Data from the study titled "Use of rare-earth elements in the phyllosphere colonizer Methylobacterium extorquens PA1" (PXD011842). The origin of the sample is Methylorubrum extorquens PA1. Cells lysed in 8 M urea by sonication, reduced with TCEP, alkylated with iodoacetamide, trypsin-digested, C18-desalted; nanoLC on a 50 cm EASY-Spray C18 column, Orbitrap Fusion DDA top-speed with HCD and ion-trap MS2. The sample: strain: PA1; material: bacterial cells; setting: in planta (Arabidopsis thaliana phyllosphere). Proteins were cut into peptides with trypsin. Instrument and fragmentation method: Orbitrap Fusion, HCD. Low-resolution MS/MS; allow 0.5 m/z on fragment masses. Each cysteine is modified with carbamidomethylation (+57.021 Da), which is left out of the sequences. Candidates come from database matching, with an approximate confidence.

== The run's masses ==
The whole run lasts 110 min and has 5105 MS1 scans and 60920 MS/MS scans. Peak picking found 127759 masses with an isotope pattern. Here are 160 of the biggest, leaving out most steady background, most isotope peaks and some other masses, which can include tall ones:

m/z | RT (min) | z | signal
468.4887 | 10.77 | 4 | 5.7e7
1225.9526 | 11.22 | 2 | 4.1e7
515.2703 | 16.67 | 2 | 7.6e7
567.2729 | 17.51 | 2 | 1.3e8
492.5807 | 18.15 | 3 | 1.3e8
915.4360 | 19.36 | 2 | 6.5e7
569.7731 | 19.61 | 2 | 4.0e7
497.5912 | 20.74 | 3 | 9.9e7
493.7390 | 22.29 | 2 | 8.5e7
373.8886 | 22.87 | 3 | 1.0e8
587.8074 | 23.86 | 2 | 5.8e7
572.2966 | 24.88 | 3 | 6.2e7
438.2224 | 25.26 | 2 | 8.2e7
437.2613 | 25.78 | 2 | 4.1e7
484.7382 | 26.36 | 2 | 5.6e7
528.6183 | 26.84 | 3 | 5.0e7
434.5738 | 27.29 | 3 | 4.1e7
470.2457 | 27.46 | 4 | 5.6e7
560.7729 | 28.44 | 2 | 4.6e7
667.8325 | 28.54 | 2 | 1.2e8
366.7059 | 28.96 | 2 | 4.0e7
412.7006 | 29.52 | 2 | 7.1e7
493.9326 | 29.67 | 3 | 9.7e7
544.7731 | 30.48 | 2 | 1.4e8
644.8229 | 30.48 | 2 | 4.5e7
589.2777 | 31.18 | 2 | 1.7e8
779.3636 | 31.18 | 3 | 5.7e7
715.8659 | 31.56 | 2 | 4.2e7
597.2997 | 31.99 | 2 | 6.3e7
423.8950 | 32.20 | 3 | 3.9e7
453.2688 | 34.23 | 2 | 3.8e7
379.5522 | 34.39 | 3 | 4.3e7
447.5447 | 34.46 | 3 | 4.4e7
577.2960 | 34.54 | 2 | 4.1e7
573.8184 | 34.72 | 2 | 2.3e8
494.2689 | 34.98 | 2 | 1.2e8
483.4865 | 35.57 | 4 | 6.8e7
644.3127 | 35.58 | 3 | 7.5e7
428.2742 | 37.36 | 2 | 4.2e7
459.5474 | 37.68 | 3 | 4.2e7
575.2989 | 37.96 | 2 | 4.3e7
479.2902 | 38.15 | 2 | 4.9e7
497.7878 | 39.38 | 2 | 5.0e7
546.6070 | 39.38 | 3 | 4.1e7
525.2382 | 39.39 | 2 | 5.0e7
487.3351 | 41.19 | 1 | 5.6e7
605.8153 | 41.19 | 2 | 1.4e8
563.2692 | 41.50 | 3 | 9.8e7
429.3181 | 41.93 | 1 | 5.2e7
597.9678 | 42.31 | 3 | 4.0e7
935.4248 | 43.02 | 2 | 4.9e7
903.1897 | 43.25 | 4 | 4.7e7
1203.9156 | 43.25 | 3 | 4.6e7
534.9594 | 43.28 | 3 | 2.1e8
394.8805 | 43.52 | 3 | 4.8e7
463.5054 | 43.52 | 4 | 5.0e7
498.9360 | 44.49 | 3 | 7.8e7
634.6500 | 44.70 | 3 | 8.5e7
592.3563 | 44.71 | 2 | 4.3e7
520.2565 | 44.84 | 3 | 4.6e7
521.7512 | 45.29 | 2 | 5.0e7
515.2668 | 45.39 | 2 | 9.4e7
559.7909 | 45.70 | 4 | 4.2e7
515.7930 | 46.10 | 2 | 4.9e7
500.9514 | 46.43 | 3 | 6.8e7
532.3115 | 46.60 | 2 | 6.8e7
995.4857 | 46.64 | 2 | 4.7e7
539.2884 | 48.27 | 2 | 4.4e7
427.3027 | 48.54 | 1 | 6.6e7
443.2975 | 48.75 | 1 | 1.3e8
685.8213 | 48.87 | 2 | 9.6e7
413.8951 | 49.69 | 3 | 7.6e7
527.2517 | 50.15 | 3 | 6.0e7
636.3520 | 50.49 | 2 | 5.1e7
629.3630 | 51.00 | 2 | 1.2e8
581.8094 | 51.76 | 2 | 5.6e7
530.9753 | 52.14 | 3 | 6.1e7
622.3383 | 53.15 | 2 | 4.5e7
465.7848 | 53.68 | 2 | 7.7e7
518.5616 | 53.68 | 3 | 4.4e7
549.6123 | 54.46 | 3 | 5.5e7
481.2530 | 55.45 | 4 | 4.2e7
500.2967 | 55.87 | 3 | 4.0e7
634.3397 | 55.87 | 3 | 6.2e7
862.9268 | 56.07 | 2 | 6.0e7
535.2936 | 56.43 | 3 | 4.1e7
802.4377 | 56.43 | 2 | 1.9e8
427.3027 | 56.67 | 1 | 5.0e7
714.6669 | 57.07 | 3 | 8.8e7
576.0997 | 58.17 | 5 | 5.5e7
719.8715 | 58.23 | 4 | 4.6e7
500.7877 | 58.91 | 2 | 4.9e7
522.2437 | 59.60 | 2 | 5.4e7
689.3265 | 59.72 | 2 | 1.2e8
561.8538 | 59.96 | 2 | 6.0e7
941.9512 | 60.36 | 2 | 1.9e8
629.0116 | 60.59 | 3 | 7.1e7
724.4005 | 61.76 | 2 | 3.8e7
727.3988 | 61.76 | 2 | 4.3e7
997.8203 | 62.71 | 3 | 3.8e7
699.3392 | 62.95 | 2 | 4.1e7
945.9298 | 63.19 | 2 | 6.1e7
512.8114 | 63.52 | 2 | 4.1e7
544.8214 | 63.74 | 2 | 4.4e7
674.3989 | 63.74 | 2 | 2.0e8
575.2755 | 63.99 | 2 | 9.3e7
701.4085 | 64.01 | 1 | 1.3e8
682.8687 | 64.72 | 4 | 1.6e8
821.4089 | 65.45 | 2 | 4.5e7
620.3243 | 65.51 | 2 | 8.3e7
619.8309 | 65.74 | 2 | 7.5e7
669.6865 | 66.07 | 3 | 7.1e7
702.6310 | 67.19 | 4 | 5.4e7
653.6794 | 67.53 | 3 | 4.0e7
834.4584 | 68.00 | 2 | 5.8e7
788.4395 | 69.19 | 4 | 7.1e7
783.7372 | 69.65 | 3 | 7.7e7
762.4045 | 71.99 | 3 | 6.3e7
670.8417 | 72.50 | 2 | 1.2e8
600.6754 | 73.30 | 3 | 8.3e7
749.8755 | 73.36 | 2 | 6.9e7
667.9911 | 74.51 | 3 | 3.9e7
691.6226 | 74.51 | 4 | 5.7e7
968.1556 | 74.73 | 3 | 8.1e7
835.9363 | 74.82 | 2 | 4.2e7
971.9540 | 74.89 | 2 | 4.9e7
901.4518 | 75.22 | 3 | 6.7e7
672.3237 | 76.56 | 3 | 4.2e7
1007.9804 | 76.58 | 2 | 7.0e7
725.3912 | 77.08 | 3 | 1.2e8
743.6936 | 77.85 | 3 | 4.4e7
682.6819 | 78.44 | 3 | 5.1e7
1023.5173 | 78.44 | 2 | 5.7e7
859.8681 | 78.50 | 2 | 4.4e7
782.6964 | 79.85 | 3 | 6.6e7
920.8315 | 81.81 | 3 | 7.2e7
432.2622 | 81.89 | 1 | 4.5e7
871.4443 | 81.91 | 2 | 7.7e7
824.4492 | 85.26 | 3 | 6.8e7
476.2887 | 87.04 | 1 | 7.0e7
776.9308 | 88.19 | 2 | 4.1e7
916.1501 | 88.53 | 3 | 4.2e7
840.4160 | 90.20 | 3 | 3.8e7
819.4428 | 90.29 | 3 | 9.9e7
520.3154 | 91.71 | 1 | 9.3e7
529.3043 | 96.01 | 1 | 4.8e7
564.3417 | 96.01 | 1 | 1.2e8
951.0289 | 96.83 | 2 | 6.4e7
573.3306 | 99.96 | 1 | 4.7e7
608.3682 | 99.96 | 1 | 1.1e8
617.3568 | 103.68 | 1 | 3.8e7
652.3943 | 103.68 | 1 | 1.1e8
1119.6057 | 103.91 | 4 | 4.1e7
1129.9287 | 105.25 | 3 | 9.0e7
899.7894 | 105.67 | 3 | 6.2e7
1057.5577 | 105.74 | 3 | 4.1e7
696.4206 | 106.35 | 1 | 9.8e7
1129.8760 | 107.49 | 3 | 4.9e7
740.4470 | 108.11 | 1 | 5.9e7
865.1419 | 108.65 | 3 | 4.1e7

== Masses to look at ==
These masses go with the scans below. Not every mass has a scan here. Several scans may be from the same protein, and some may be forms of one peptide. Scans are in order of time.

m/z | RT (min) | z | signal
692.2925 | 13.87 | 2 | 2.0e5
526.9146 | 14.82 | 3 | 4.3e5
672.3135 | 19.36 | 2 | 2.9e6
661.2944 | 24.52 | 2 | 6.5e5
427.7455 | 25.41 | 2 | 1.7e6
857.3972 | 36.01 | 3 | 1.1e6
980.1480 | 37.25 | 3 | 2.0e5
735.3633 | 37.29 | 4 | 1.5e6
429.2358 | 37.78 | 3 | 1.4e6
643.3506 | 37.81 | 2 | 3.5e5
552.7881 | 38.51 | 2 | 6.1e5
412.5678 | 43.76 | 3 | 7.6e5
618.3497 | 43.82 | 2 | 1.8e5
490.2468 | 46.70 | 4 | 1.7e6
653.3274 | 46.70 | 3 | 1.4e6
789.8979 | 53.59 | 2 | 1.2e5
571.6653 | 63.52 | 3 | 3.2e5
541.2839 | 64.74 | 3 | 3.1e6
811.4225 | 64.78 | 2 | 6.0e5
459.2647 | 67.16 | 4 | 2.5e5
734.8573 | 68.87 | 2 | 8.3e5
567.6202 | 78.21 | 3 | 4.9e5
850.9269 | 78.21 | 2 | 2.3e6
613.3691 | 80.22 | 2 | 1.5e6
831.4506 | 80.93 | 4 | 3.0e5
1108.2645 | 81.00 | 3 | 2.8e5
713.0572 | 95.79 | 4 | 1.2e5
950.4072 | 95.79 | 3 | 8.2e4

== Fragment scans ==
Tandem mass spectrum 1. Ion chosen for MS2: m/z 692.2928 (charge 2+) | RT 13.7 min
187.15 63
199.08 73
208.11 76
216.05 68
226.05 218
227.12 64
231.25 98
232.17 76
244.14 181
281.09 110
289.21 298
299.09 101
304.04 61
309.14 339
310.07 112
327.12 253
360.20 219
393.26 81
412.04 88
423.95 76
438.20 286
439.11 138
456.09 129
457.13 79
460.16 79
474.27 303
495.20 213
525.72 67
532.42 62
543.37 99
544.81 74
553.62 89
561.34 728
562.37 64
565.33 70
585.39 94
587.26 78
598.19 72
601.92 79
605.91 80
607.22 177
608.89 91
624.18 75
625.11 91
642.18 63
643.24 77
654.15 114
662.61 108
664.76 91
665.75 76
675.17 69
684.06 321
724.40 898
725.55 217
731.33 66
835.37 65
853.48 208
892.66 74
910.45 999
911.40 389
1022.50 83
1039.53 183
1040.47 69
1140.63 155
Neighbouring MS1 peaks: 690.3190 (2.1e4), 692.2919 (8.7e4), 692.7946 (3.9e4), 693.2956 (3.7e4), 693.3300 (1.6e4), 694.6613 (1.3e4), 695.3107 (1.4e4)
Ion assignments: y2 (232.17); y3 (289.21); y4 (360.20); y6 (561.34); y7 (724.40); y8 (853.48); y9 (910.45); y10 (1039.53); y11 (1140.63); b2 (244.14); y6-H2O (543.37); y8-H2O (835.37); y10-NH3 (1022.50); b2-H2O (226.05); b3-H2O (327.12); b6-NH3 (643.24); a2 (216.05); y9^2+ or b4-H2O (456.09); y5 or b4 (474.27); y6 13C (562.37); y7 13C (725.55); y9 13C (911.40); y10 13C (1040.47)
Hits:
* ENTEGEYSNAGGR 99%
From: D-malate dehydrogenase [decarboxylating] (ttuC, A0A2N9AIL6, Methylorubrum extorquens)

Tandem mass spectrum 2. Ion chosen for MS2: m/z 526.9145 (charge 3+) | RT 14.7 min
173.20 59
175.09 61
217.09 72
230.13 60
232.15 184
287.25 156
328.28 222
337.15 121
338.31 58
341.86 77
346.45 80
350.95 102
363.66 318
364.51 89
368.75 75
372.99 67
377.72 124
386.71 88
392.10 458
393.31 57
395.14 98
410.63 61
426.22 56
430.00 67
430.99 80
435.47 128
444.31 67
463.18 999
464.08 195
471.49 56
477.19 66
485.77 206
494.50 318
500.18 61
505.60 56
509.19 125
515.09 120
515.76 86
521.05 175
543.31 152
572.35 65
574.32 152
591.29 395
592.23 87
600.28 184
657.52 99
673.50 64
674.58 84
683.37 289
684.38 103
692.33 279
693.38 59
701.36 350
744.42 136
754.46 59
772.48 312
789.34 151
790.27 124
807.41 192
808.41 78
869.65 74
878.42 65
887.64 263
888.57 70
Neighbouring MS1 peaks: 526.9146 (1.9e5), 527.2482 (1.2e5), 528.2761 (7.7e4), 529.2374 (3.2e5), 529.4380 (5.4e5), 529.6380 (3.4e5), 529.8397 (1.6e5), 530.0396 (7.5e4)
Ion assignments: y1 (175.09); y2 (232.15); y3 (392.10); y4 (463.18); y5 (591.29); y6 (692.33); y7 (807.41); y8 (878.42); b5 (543.31); b6 (600.28); b7 (701.36); b8 (772.48); b8^2+ (386.71); b9^2+ (444.31); b10^2+ (494.50); b13^2+ (674.58); y7-H2O (789.34); y7-H2O^2+ (395.14); b7-H2O (683.37); b8-H2O (754.46); b8-H2O^2+ (377.72); b9-H2O^2+ (435.47); b10-H2O^2+ (485.77); a2 (230.13); a6 (572.35); prec-H2O^3+ (521.05); y4 13C (464.08); y5 13C (592.23); b7-H2O 13C (684.38); y6 13C (693.38); y7 13C (808.41)
Hits:
* TRDLGGTADTQACGR 99%
From: D-malate dehydrogenase [decarboxylating] (ttuC, A0A2N9AIL6, Methylorubrum extorquens)

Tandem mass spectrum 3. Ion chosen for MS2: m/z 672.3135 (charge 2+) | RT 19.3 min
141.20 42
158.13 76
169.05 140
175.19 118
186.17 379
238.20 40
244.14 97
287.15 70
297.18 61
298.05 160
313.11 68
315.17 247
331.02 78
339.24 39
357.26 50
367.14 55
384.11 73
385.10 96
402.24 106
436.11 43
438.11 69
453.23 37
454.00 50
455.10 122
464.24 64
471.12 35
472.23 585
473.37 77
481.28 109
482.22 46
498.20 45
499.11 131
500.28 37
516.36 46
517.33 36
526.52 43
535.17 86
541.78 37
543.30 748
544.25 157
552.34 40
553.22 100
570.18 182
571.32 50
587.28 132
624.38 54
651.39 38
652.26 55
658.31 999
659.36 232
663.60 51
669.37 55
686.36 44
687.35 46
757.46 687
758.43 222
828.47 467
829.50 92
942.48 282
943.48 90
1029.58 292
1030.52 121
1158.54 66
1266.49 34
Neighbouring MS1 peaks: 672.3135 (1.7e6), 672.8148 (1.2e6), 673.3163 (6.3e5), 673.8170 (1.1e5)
Ion assignments: y1 (175.19); y4 (472.23); y5 (543.30); y6 (658.31); y7 (757.46); y8 (828.47); y9 (942.48); y10 (1029.58); y11 (1158.54); b2 (186.17); b3 (315.17); b4 (402.24); b5 (516.36); b6 (587.28); b7 (686.36); y3-H2O (357.26); b2-NH3 (169.05); b3-H2O (297.18); b3-NH3 (298.05); b4-H2O (384.11); b4-NH3 (385.10); b5-H2O (498.20); b5-NH3 (499.11); b6-NH3 (570.18); b7-NH3 (669.37); y4 13C (473.37); b5-NH3 13C (500.28); y5 13C (544.25); b6-NH3 13C (571.32); y6 13C (659.36); y7 13C (758.43); y8 13C (829.50); y9 13C (943.48); y10 13C (1030.52)
Hits:
* ANESNAVDAPAER 99%
From: NADH-quinone oxidoreductase, E subunit (Mchl_1210, B7KQ62, Methylorubrum extorquens)

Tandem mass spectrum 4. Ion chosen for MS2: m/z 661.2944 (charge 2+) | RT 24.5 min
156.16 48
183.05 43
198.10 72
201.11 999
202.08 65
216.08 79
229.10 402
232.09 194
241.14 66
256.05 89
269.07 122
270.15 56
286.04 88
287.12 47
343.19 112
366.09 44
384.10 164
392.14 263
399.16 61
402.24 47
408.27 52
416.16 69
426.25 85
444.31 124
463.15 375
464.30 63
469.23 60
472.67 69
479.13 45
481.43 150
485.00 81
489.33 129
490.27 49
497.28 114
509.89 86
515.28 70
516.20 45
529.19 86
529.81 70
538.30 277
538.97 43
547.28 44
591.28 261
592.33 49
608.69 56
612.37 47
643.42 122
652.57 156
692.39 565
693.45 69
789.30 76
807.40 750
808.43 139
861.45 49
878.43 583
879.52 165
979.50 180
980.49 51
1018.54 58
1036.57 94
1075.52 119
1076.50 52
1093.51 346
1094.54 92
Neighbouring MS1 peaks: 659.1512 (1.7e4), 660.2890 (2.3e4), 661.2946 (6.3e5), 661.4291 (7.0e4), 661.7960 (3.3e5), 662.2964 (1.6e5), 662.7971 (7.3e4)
Compared with scan 2, the neutral mass is about 257.15 Da lighter. Recurring here: scan 2's y2, y3, y4, y5, y6, y7 and y8. Shifted by that mass: that scan's b5 to 286.04 (b3 here), b6 to 343.19 (b4 here), b7 to 444.31 (b5 here), b8 to 515.28 (b6 here).
Ion assignments: y2 (232.09); y3 (392.14); y4 (463.15); y5 (591.28); y6 (692.39); y7 (807.40); y8 (878.43); y9 (979.50); y10 (1036.57); y11 (1093.51); y11^2+ (547.28); b2 (229.10); b3 (286.04); b4 (343.19); b5 (444.31); b6 (515.28); y7-H2O (789.30); y8-NH3 (861.45); y9-H2O^2+ (481.43); y10-H2O (1018.54); y10-H2O^2+ (509.89); y11-H2O (1075.52); y11-H2O^2+ (538.30); b5-H2O (426.25); b6-H2O (497.28); b7-H2O (612.37); a2 (201.11); a5 (416.16); prec-H2O^2+ (652.57); y4 13C (464.30); y5 13C (592.33); y6 13C (693.45); y7 13C (808.43); y8 13C (879.52); y9 13C (980.49); y11 13C (1094.54)
Hits:
* DLGGTADTQACGR 99%
From: D-malate dehydrogenase [decarboxylating] (ttuC, A0A2N9AIL6, Methylorubrum extorquens)

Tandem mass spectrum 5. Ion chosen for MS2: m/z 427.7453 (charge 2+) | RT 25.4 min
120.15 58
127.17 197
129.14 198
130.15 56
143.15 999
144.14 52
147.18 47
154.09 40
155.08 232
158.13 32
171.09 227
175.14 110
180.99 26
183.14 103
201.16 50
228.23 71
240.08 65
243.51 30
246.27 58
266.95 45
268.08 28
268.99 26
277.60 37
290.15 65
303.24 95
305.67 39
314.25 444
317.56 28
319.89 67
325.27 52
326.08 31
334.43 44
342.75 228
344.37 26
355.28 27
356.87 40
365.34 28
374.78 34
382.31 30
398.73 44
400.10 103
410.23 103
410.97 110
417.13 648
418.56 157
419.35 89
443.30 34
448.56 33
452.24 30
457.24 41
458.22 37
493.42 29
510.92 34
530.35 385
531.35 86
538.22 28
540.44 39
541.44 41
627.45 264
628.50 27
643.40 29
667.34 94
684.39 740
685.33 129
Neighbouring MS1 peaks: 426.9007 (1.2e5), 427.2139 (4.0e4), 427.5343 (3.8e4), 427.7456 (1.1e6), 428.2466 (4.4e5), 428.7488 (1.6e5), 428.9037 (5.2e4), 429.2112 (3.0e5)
Ion assignments: y1 (175.14); y2 (303.24); y3 (417.13); y4 (530.35); y5 (627.45); y5^2+ (314.25); y6 (684.39); y6^2+ (342.75); b2 (171.09); b3 (228.23); b4 (325.27); y1-NH3 (158.13); y6-NH3 (667.34); a2 (143.15); y4 13C (531.35); y5 13C (628.50); y6 13C (685.33)
Hits:
* GIGPINQR 99%
From: NADH-quinone oxidoreductase, E subunit (Mchl_1210, B7KQ62, Methylorubrum extorquens)

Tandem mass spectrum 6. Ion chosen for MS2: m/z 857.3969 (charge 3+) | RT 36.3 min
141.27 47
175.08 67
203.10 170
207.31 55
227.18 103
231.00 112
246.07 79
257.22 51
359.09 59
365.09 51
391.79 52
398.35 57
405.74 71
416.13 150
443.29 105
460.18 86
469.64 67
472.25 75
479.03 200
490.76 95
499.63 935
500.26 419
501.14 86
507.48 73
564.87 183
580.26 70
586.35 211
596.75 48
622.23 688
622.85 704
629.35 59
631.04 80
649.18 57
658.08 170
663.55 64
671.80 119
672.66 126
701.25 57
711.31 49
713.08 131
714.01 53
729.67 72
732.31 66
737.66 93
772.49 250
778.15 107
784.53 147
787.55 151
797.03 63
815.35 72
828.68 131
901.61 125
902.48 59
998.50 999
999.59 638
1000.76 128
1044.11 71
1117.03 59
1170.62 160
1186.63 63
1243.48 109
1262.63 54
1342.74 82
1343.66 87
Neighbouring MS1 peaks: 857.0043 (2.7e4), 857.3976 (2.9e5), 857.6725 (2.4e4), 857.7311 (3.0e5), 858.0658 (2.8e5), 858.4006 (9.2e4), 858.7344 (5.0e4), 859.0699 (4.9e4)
Ion assignments: y1 (175.08); y2 (246.07); y4 (472.25); y5 (586.35); y7 (772.49); y8 (901.61); y9 (998.50); y9^2+ (499.63); y23^2+ (1170.62); b2 (231.00); b12 (1186.63); b13 (1243.48); b13^2+ (622.23); b15^2+ (737.66); b16-H2O^2+ (778.15); a2 (203.10); y8 13C (902.48); y9 13C (999.59)
Hits:
* TEPPQHPATVGAGDDVPEGENPEAR 99%
From: NADH-quinone oxidoreductase, E subunit (Mchl_1210, B7KQ62, Methylorubrum extorquens)

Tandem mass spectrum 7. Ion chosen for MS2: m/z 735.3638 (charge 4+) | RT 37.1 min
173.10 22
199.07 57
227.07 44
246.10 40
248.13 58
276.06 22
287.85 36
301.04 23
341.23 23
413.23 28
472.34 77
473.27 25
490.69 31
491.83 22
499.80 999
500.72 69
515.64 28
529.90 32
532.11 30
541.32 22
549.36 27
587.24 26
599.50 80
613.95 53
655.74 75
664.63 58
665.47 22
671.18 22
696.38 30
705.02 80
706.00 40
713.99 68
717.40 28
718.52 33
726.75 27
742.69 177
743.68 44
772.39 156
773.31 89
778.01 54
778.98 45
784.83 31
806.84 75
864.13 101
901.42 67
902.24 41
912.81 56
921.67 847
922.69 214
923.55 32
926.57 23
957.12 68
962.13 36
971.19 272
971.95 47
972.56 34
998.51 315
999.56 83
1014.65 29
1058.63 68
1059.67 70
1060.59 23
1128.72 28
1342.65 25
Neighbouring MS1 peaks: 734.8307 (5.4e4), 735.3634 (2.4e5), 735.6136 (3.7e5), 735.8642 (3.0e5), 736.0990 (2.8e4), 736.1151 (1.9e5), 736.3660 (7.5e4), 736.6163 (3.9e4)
Against scan 6, the neutral mass is about 368.26 Da heavier. The peaks in common include scan 6's y4, y7, y8, y9 and y9^2+. Moved by the same mass, divided by the ion's charge: that scan's b2 to 599.50 (b5 here), b15^2+ to 921.67 (b18^2+ here).
Ion assignments: y4 (472.34); y7 (772.39); y8 (901.42); y9 (998.51); y9^2+ (499.80); y10^2+ (549.36); b5 (599.50); b6 (696.38); b9 (1058.63); b9^2+ (529.90); b11^2+ (613.95); b13^2+ (713.99); b14^2+ (742.69); b15^2+ (778.01); b17^2+ (864.13); b18^2+ (921.67); b19^2+ (971.19); b13-H2O^2+ (705.02); a3 (341.23); y4 13C (473.27); y7 13C (773.31); y8 13C (902.24); y9 13C (999.56)
Hits:
* VLRTEPPQHPATVGAGDDVPEGENPEAR 99%
From: NADH-quinone oxidoreductase, E subunit (Mchl_1210, B7KQ62, Methylorubrum extorquens)

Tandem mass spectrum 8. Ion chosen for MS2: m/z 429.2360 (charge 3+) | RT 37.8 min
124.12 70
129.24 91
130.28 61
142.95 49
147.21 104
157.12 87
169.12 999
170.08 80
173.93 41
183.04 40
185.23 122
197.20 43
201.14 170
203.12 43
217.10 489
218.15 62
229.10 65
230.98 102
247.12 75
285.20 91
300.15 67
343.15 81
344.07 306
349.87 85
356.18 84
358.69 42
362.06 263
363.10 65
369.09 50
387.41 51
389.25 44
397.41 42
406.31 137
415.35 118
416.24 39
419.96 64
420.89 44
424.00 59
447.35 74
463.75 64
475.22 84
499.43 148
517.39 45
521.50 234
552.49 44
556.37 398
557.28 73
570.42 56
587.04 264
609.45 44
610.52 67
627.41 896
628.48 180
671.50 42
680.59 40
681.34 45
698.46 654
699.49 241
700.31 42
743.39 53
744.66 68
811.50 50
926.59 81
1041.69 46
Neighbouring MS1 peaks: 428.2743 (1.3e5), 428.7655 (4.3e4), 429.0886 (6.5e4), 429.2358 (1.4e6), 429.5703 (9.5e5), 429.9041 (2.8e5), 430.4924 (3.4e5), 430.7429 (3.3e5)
Ion assignments: y1 (147.21); y4 (499.43); y5 (556.37); y6 (627.41); y7 (698.46); y7^2+ (349.87); y8 (811.50); y8^2+ (406.31); y9 (926.59); y10 (1041.69); y10^2+ (521.50); y11^2+ (587.04); b4 (475.22); a2 (217.10); y3 or b3-NH3 (343.15); y5 13C (557.28); y6 13C (628.48); y7 13C (699.49)
Hits:
* LMDDLAAGRPVK 99%
From: NADH-quinone oxidoreductase, E subunit (Mchl_1210, B7KQ62, Methylorubrum extorquens)

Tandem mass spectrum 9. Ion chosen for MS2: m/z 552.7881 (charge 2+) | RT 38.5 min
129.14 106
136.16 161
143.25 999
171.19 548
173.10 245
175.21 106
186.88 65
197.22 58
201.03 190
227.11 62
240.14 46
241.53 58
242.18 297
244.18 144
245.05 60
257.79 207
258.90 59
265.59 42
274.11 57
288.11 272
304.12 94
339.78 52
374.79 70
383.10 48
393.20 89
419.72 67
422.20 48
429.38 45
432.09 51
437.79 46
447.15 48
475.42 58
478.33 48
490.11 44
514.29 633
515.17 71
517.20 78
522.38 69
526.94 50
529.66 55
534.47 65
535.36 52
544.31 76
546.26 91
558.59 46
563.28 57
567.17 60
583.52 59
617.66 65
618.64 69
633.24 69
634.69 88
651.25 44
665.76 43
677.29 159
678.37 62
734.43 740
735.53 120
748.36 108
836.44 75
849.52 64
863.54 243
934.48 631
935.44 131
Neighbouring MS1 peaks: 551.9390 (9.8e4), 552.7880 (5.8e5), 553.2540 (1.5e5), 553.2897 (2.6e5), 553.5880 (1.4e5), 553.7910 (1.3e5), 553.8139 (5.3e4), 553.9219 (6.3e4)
Ion assignments: y1 (175.21); y2 (288.11); y4 (514.29); y5 (677.29); y6 (734.43); y7 (863.54); y8 (934.48); b2 (171.19); b3 (242.18); a2 (143.25); immonium Y (136.16); y4 13C (515.17); y5 13C (678.37); y6 13C (735.53); y8 13C (935.44)
Hits:
* AVAEGYPEIR 99%
From: a variant or close relative of D-malate dehydrogenase [decarboxylating] (ttuC, A0A2N9AIL6, Methylorubrum extorquens)

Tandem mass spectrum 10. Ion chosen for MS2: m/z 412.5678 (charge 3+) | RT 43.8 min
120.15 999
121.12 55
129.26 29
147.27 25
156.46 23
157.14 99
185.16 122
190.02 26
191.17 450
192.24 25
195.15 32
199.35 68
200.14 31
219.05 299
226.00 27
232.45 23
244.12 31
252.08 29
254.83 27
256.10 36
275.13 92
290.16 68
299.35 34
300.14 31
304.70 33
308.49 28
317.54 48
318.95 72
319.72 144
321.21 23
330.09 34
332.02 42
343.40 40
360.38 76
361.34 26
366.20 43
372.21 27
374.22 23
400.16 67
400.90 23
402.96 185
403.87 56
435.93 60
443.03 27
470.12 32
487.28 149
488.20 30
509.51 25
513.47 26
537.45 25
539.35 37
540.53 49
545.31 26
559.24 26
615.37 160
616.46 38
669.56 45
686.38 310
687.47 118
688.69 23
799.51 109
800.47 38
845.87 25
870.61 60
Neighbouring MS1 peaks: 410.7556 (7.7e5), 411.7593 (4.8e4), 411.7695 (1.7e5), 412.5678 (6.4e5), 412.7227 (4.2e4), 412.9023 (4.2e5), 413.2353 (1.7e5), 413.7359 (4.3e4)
Ion assignments: y2 (244.12); y4 (487.28); y5 (615.37); y6 (686.38); y7 (799.51); y8^2+ (435.93); b2 (219.05); b3 (366.20); a2 (191.17); immonium F (120.15); y4 13C (488.20); y5 13C (616.46); y6 13C (687.47); y7 13C (800.47)
Hits:
* FAFALAQSRPK 99%
From: D-malate dehydrogenase [decarboxylating] (ttuC, A0A2N9AIL6, Methylorubrum extorquens)

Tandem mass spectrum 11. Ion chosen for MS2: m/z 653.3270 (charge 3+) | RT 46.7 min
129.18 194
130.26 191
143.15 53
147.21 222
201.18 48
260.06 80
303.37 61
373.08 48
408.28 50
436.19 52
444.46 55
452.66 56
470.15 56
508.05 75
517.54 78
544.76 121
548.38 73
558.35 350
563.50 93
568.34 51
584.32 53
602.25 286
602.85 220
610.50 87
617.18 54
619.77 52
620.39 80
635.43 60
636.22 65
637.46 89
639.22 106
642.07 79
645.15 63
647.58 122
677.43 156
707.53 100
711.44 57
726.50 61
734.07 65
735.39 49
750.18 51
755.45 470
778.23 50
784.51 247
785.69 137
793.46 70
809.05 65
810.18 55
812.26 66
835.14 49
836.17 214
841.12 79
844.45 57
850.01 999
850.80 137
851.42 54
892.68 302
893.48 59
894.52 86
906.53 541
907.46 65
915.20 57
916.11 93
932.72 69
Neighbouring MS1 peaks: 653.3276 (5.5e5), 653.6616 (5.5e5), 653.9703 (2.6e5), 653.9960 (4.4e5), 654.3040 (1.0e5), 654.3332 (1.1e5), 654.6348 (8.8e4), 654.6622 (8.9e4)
Ion assignments: y1 (147.21); y2 (260.06); y8 (932.72); y9^2+ (544.76); y10^2+ (602.25); y14^3+ (558.35); y15^2+ (894.52); b7 (755.45); b12^2+ (677.43); b13^2+ (734.07); b14^2+ (784.51); b15^2+ (850.01); b16^2+ (906.53); y1-H2O (129.18); a2 (143.15); prec-H2O^3+ (647.58)
Hits:
* GLDTPRDDRPDDLTMIK 99%
From: NADH-quinone oxidoreductase, E subunit (Mchl_1210, B7KQ62, Methylorubrum extorquens)

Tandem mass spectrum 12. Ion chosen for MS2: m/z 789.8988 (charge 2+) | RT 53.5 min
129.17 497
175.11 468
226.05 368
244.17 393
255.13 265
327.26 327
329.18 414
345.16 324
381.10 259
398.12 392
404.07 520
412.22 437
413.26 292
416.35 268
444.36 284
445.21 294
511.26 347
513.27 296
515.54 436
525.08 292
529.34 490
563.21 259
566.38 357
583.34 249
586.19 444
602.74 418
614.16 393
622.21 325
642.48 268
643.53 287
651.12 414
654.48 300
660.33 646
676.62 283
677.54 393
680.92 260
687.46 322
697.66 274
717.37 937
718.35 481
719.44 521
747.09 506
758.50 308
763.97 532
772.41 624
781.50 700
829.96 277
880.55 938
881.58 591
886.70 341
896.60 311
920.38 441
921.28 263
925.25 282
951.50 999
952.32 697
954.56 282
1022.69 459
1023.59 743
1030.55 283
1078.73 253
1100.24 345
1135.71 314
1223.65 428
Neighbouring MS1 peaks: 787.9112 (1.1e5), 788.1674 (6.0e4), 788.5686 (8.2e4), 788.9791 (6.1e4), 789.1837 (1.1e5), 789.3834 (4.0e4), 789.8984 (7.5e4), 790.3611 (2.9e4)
Ion assignments: y1 (175.11); y4 (404.07); y7 (660.33); y8 (717.37); y9 (880.55); y10 (951.50); y11 (1022.69); y12 (1135.71); b3 (244.17); b5 (444.36); y7-H2O (642.48); a5 (416.35); y8 13C (718.35); y9 13C (881.58); y10 13C (952.32)
Hits:
* VSGLSLAAYGGAQGGDR 99%
From: Uncharacterized protein (TK0001_5079, A0A1P8QJK1, Methylorubrum extorquens)

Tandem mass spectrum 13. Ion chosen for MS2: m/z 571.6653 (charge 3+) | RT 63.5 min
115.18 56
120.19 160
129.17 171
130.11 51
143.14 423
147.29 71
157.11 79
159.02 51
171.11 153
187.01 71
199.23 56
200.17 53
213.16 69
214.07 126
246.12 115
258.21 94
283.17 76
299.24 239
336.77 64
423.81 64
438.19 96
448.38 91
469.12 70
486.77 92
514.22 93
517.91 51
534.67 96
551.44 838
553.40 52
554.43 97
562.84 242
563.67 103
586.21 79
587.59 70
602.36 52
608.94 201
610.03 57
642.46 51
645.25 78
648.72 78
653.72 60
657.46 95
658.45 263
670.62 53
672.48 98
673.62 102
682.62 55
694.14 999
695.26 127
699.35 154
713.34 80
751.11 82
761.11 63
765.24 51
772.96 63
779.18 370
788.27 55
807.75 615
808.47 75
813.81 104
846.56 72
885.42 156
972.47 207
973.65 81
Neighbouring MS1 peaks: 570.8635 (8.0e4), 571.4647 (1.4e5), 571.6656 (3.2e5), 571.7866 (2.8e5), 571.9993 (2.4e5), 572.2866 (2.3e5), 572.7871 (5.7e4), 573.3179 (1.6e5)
Ion assignments: y2 (246.12); y7 (846.56); y7^2+ (423.81); y9^2+ (551.44); y10^2+ (608.94); y11^2+ (658.45); y12^2+ (694.14); y14^2+ (779.18); y15^2+ (807.75); b3 (214.07); a2 (129.17); a4 (299.24)
Hits:
* VGGIAVDVRPLQVYAR 99%
From: Uncharacterized protein (TK0001_5079, A0A1P8QJK1, Methylorubrum extorquens)

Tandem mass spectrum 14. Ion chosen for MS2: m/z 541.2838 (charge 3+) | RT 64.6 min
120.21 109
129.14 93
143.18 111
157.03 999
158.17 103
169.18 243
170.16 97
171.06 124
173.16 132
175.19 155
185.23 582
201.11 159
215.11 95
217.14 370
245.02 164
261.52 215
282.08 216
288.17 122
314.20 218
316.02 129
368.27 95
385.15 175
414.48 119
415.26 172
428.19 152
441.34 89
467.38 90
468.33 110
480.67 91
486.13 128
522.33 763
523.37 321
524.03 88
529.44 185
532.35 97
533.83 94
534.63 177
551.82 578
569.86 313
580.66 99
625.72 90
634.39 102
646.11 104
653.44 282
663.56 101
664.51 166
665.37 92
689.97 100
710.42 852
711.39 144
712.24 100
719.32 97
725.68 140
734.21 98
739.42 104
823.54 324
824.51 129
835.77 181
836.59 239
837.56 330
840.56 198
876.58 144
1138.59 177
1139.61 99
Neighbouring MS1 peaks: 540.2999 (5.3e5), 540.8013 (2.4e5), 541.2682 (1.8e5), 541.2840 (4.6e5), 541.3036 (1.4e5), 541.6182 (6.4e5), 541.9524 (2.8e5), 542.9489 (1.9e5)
Ion assignments: y1 (175.19); y2 (288.17); y4 (522.33); y5 (653.44); y6 (710.42); y7 (823.54); y10 (1138.59); y10^2+ (569.86); y13^2+ (719.32); b2 (185.23); b3 (314.20); b4 (385.15); a2 or y1-H2O (157.03); y4 13C (523.37); y6 13C (711.39); y7 13C (824.51); y10 13C (1139.61)
Hits:
* AIEAVADELGMPHIR 99%
From: NADH-quinone oxidoreductase, E subunit (Mchl_1210, B7KQ62, Methylorubrum extorquens)

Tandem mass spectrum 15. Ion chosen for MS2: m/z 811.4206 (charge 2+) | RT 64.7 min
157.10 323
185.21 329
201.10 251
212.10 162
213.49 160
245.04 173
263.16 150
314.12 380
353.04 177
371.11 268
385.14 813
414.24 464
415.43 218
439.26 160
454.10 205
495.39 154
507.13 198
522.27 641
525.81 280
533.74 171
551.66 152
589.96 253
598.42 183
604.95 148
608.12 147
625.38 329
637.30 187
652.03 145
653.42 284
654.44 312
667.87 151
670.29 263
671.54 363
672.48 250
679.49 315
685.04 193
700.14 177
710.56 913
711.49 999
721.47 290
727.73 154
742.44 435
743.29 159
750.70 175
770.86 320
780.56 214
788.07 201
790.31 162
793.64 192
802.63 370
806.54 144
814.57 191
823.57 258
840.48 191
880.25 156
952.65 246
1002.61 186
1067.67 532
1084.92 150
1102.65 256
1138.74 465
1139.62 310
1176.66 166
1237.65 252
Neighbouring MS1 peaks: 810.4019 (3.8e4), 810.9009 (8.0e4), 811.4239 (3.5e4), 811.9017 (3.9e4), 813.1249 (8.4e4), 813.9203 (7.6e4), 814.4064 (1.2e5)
Same neutral mass as scan 14, in a different charge state and at about the same time. Shared peaks include that scan's b2, b3, b4, y4, y5, y6, y7 and y10.
Ion assignments: y4 (522.27); y5 (653.42); y6 (710.56); y7 (823.57); y8 (952.65); y9 (1067.67); y10 (1138.74); y11 (1237.65); b2 (185.21); b3 (314.12); b4 (385.14); b7 (670.29); y7-NH3 (806.54); a2 (157.10); prec-H2O^2+ (802.63); y10 13C (1139.62)
Hits:
* AIEAVADELGMPHIR 99%
From: NADH-quinone oxidoreductase, E subunit (Mchl_1210, B7KQ62, Methylorubrum extorquens)

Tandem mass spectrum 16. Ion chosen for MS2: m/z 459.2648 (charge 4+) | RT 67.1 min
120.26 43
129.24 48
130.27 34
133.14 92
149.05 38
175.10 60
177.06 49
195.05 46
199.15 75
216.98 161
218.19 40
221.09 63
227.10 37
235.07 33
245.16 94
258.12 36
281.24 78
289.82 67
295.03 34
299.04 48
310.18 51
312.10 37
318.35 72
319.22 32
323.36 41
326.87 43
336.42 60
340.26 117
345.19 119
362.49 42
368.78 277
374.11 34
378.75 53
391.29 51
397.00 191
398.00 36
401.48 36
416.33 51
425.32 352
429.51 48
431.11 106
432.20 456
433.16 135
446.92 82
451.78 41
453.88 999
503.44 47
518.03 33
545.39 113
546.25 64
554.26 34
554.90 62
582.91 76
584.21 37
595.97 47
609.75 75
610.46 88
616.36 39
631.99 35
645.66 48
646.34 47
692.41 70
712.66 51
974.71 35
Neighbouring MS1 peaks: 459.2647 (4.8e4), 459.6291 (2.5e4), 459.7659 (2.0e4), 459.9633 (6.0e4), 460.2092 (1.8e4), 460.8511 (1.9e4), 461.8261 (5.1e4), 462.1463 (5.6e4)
Ion assignments: y1 (175.10); y3 (345.19); y4 (432.20); y5 (545.39); y6 (616.36); y12^2+ (610.46); b2 (245.16); b3 (374.11); b7^2+ (425.32); b2-H2O (227.10); y4^2+ or a2 (216.98); y4 13C (433.16)
Hits:
* MLEKLPHAIGQALSGLR 99%
From: Phosphatidylethanolamine-binding protein (TK0001_5230, A0A2N9AWV3, Methylorubrum extorquens)

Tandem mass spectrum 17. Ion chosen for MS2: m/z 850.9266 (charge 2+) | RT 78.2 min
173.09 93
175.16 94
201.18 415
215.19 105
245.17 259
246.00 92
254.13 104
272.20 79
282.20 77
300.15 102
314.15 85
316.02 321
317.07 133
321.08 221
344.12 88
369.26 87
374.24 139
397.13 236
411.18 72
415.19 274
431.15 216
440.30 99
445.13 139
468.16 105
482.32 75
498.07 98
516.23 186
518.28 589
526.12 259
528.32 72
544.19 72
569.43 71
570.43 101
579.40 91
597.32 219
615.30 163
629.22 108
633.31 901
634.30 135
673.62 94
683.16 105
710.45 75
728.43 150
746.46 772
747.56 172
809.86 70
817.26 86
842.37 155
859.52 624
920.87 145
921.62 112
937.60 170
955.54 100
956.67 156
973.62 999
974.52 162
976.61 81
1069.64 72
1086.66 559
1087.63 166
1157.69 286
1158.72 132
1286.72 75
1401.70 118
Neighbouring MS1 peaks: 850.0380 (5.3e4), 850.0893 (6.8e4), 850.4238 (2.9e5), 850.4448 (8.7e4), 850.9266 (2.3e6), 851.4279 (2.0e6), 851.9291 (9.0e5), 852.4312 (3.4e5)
Ion assignments: y1 (175.16); y3 (374.24); y4 (431.15); y5 (518.28); y6 (633.31); y7 (746.46); y8 (859.52); y9 (973.62); y10 (1086.66); y11 (1157.69); y11^2+ (579.40); y12 (1286.72); y13 (1401.70); b2 (201.18); b3 (300.15); b4 (415.19); b5 (544.19); b6 (615.30); b7 (728.43); b9 (955.54); y10-NH3 (1069.64); b3-H2O (282.20); b4-H2O (397.13); b6-H2O (597.32); b7-H2O (710.45); b9-H2O (937.60); a2 (173.09); a3 (272.20); a5 (516.23); y6 13C (634.30); y7 13C (747.56); y9 13C (974.52); y10 13C (1087.63); y11 13C (1158.72)
Hits:
* EAVDEALNLLDSGQAR 99%
From: 2,3,4,5-tetrahydropyridine-2,6-dicarboxylate N-succinyltransferase (dapD, A9W317, Methylorubrum extorquens)

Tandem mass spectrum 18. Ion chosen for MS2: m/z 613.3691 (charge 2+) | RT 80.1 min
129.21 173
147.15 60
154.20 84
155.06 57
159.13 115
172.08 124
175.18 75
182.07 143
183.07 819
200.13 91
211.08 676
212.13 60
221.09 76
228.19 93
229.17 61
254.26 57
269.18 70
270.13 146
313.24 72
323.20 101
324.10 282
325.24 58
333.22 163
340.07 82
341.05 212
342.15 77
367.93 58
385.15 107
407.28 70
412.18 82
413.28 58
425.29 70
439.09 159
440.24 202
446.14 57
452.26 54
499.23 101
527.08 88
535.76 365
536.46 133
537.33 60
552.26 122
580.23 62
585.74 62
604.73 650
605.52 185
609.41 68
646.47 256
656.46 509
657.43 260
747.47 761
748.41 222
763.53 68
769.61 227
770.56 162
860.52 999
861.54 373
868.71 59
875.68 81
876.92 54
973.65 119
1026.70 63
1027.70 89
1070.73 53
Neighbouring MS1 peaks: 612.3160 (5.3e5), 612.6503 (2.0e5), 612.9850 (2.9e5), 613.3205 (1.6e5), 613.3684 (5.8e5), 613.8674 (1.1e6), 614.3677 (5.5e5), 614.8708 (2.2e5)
Ion assignments: y1 (147.15); y2 (333.22); y3 (446.14); y5 (656.46); y6 (769.61); y7 (868.71); y9 (1026.70); b2 (200.13); y1-H2O (129.21); b2-H2O (182.07); b2-NH3 (183.07); b3-H2O (269.18); b3-NH3 (270.13); b4-H2O (340.07); b4-NH3 (341.05); b5-NH3 (440.24); b6-H2O (552.26); b8-NH3 (763.53); b9-H2O (875.68); a2 (172.08); prec-H2O^2+ (604.73); immonium W (159.13); y5 13C (657.43)
Hits:
* QASAVIPLLWK 99%
From: NADH-quinone oxidoreductase, E subunit (Mchl_1210, B7KQ62, Methylorubrum extorquens)

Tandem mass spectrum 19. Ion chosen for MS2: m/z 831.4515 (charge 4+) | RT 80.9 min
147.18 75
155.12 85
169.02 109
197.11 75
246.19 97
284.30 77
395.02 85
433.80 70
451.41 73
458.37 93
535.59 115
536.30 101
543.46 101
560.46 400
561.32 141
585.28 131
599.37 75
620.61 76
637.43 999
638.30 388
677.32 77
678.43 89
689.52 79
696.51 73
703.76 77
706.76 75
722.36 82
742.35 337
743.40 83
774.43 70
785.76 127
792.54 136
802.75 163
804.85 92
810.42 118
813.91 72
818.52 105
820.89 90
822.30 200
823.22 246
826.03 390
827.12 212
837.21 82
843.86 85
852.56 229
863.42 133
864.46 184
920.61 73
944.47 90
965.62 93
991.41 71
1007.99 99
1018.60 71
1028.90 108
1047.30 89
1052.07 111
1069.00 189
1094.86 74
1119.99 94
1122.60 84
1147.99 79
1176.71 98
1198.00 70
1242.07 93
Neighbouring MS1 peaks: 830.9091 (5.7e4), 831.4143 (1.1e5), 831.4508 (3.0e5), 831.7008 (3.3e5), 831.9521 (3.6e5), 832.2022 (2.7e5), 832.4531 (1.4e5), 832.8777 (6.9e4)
Ion assignments: y1 (147.18); y2 (246.19); y4 (458.37); y6 (689.52); y7 (852.56); y8 (965.62); y10^2+ (560.46); y11 (1176.71); y12^2+ (637.43); y19^2+ (991.41); y21^2+ (1069.00); y24^2+ (1198.00); y25^2+ (1242.07); b2 (197.11); b7 (742.35); a2 (169.02); y16^2+ or y25-H2O^3+ (822.30); b7 13C (743.40)
Hits:
* VPPYSVVVSGTTPGKPLPDGTPGPGLYCAVIVK 99%
From: 2,3,4,5-tetrahydropyridine-2,6-dicarboxylate N-succinyltransferase (dapD, A9W317, Methylorubrum extorquens)

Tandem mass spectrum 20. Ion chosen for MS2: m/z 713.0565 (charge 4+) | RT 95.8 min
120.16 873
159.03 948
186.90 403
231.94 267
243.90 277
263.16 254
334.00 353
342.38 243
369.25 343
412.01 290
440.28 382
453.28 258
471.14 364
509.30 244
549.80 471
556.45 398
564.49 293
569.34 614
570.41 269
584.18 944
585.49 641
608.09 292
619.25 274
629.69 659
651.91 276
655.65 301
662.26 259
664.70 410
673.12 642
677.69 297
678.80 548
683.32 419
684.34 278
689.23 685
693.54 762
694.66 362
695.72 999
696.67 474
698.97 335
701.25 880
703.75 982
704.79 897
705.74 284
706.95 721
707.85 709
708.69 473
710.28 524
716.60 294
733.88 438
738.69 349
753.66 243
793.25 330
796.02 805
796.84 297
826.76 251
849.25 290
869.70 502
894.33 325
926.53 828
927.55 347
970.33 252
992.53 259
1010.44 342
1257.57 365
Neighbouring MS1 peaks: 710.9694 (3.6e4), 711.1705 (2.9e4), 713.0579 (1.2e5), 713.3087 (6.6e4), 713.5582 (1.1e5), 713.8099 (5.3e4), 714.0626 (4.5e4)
Ion assignments: y2 (231.94); y3 (369.25); y4 (440.28); y5 (569.34); y8 (1010.44); y10 (1257.57); y11^2+ (664.70); y12^2+ (738.69); y13^2+ (796.02); y14^2+ (869.70); b4 (471.14); b5 (584.18); b6 (683.32); b8 (926.53); y8-H2O (992.53); b4-H2O (453.28); b6^2+ or b3 (342.38); immonium F (120.16); immonium W (159.03); y5 13C (570.41); b8 13C (927.55)
Hits:
* HGFEIVQDWFDFASCDYYEAHGR 99%
From: D-malate dehydrogenase [decarboxylating] (ttuC, A0A2N9AIL6, Methylorubrum extorquens)

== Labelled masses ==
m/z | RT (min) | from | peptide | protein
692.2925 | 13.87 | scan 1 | ENTEGEYSNAGGR | ttuC
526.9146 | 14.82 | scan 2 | TRDLGGTADTQACGR | ttuC
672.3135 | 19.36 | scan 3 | ANESNAVDAPAER | NADH-quinone oxidoreductase, E subunit (B7KQ62)
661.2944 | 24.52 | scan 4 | DLGGTADTQACGR | ttuC
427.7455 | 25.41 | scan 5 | GIGPINQR | NADH-quinone oxidoreductase, E subunit (B7KQ62)
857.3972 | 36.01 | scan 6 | TEPPQHPATVGAGDDVPEGENPEAR | NADH-quinone oxidoreductase, E subunit (B7KQ62)
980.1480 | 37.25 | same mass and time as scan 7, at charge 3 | VLRTEPPQHPATVGAGDDVPEGENPEAR | NADH-quinone oxidoreductase, E subunit (B7KQ62)
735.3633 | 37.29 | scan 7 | VLRTEPPQHPATVGAGDDVPEGENPEAR | NADH-quinone oxidoreductase, E subunit (B7KQ62)
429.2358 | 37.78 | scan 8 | LMDDLAAGRPVK | NADH-quinone oxidoreductase, E subunit (B7KQ62)
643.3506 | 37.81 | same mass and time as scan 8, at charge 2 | LMDDLAAGRPVK | NADH-quinone oxidoreductase, E subunit (B7KQ62)
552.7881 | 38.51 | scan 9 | AVAEGYPEIR | a variant or close relative of ttuC
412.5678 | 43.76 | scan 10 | FAFALAQSRPK | ttuC
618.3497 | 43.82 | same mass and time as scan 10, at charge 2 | FAFALAQSRPK | ttuC
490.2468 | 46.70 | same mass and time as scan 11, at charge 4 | GLDTPRDDRPDDLTMIK | NADH-quinone oxidoreductase, E subunit (B7KQ62)
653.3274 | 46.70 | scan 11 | GLDTPRDDRPDDLTMIK | NADH-quinone oxidoreductase, E subunit (B7KQ62)
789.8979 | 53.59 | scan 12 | VSGLSLAAYGGAQGGDR | Uncharacterized protein (A0A1P8QJK1)
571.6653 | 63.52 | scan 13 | VGGIAVDVRPLQVYAR | Uncharacterized protein (A0A1P8QJK1)
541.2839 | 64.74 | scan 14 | AIEAVADELGMPHIR | NADH-quinone oxidoreductase, E subunit (B7KQ62)
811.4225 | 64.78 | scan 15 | AIEAVADELGMPHIR | NADH-quinone oxidoreductase, E subunit (B7KQ62)
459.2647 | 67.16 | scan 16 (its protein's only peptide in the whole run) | MLEKLPHAIGQALSGLR | Phosphatidylethanolamine-binding protein (A0A2N9AWV3) (rests on one peptide)
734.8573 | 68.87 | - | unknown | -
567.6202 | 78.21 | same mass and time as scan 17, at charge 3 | EAVDEALNLLDSGQAR | dapD
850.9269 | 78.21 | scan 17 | EAVDEALNLLDSGQAR | dapD
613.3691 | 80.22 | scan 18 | QASAVIPLLWK | NADH-quinone oxidoreductase, E subunit (B7KQ62)
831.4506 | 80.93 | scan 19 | VPPYSVVVSGTTPGKPLPDGTPGPGLYCAVIVK | dapD
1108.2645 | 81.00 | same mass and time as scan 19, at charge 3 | VPPYSVVVSGTTPGKPLPDGTPGPGLYCAVIVK | dapD
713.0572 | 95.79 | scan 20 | HGFEIVQDWFDFASCDYYEAHGR | ttuC
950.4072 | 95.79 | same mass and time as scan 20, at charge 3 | HGFEIVQDWFDFASCDYYEAHGR | ttuC

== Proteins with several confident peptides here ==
- Scans 1, 2, 4, 9, 10 and 20: 6 peptides of D-malate dehydrogenase [decarboxylating] (ttuC, A0A2N9AIL6, Methylorubrum extorquens) or of its close relatives.
- Scans 3, 5, 6, 7, 8, 11, 14, 15 and 18: 8 peptides of NADH-quinone oxidoreductase, E subunit (Mchl_1210, B7KQ62, Methylorubrum extorquens). These scans cover residues 38-48, 61-75, 167-178, 254-266, 300-327 and 337-361 of its 412 residues.
- Scans 12 and 13: 2 peptides of Uncharacterized protein (TK0001_5079, A0A1P8QJK1, Methylorubrum extorquens). These scans cover residues 30-45 and 79-95 of its 166 residues.
- Scans 17 and 19: 2 peptides of 2,3,4,5-tetrahydropyridine-2,6-dicarboxylate N-succinyltransferase (dapD, A9W317, Methylorubrum extorquens). These scans cover residues 30-45 and 230-262 of its 280 residues.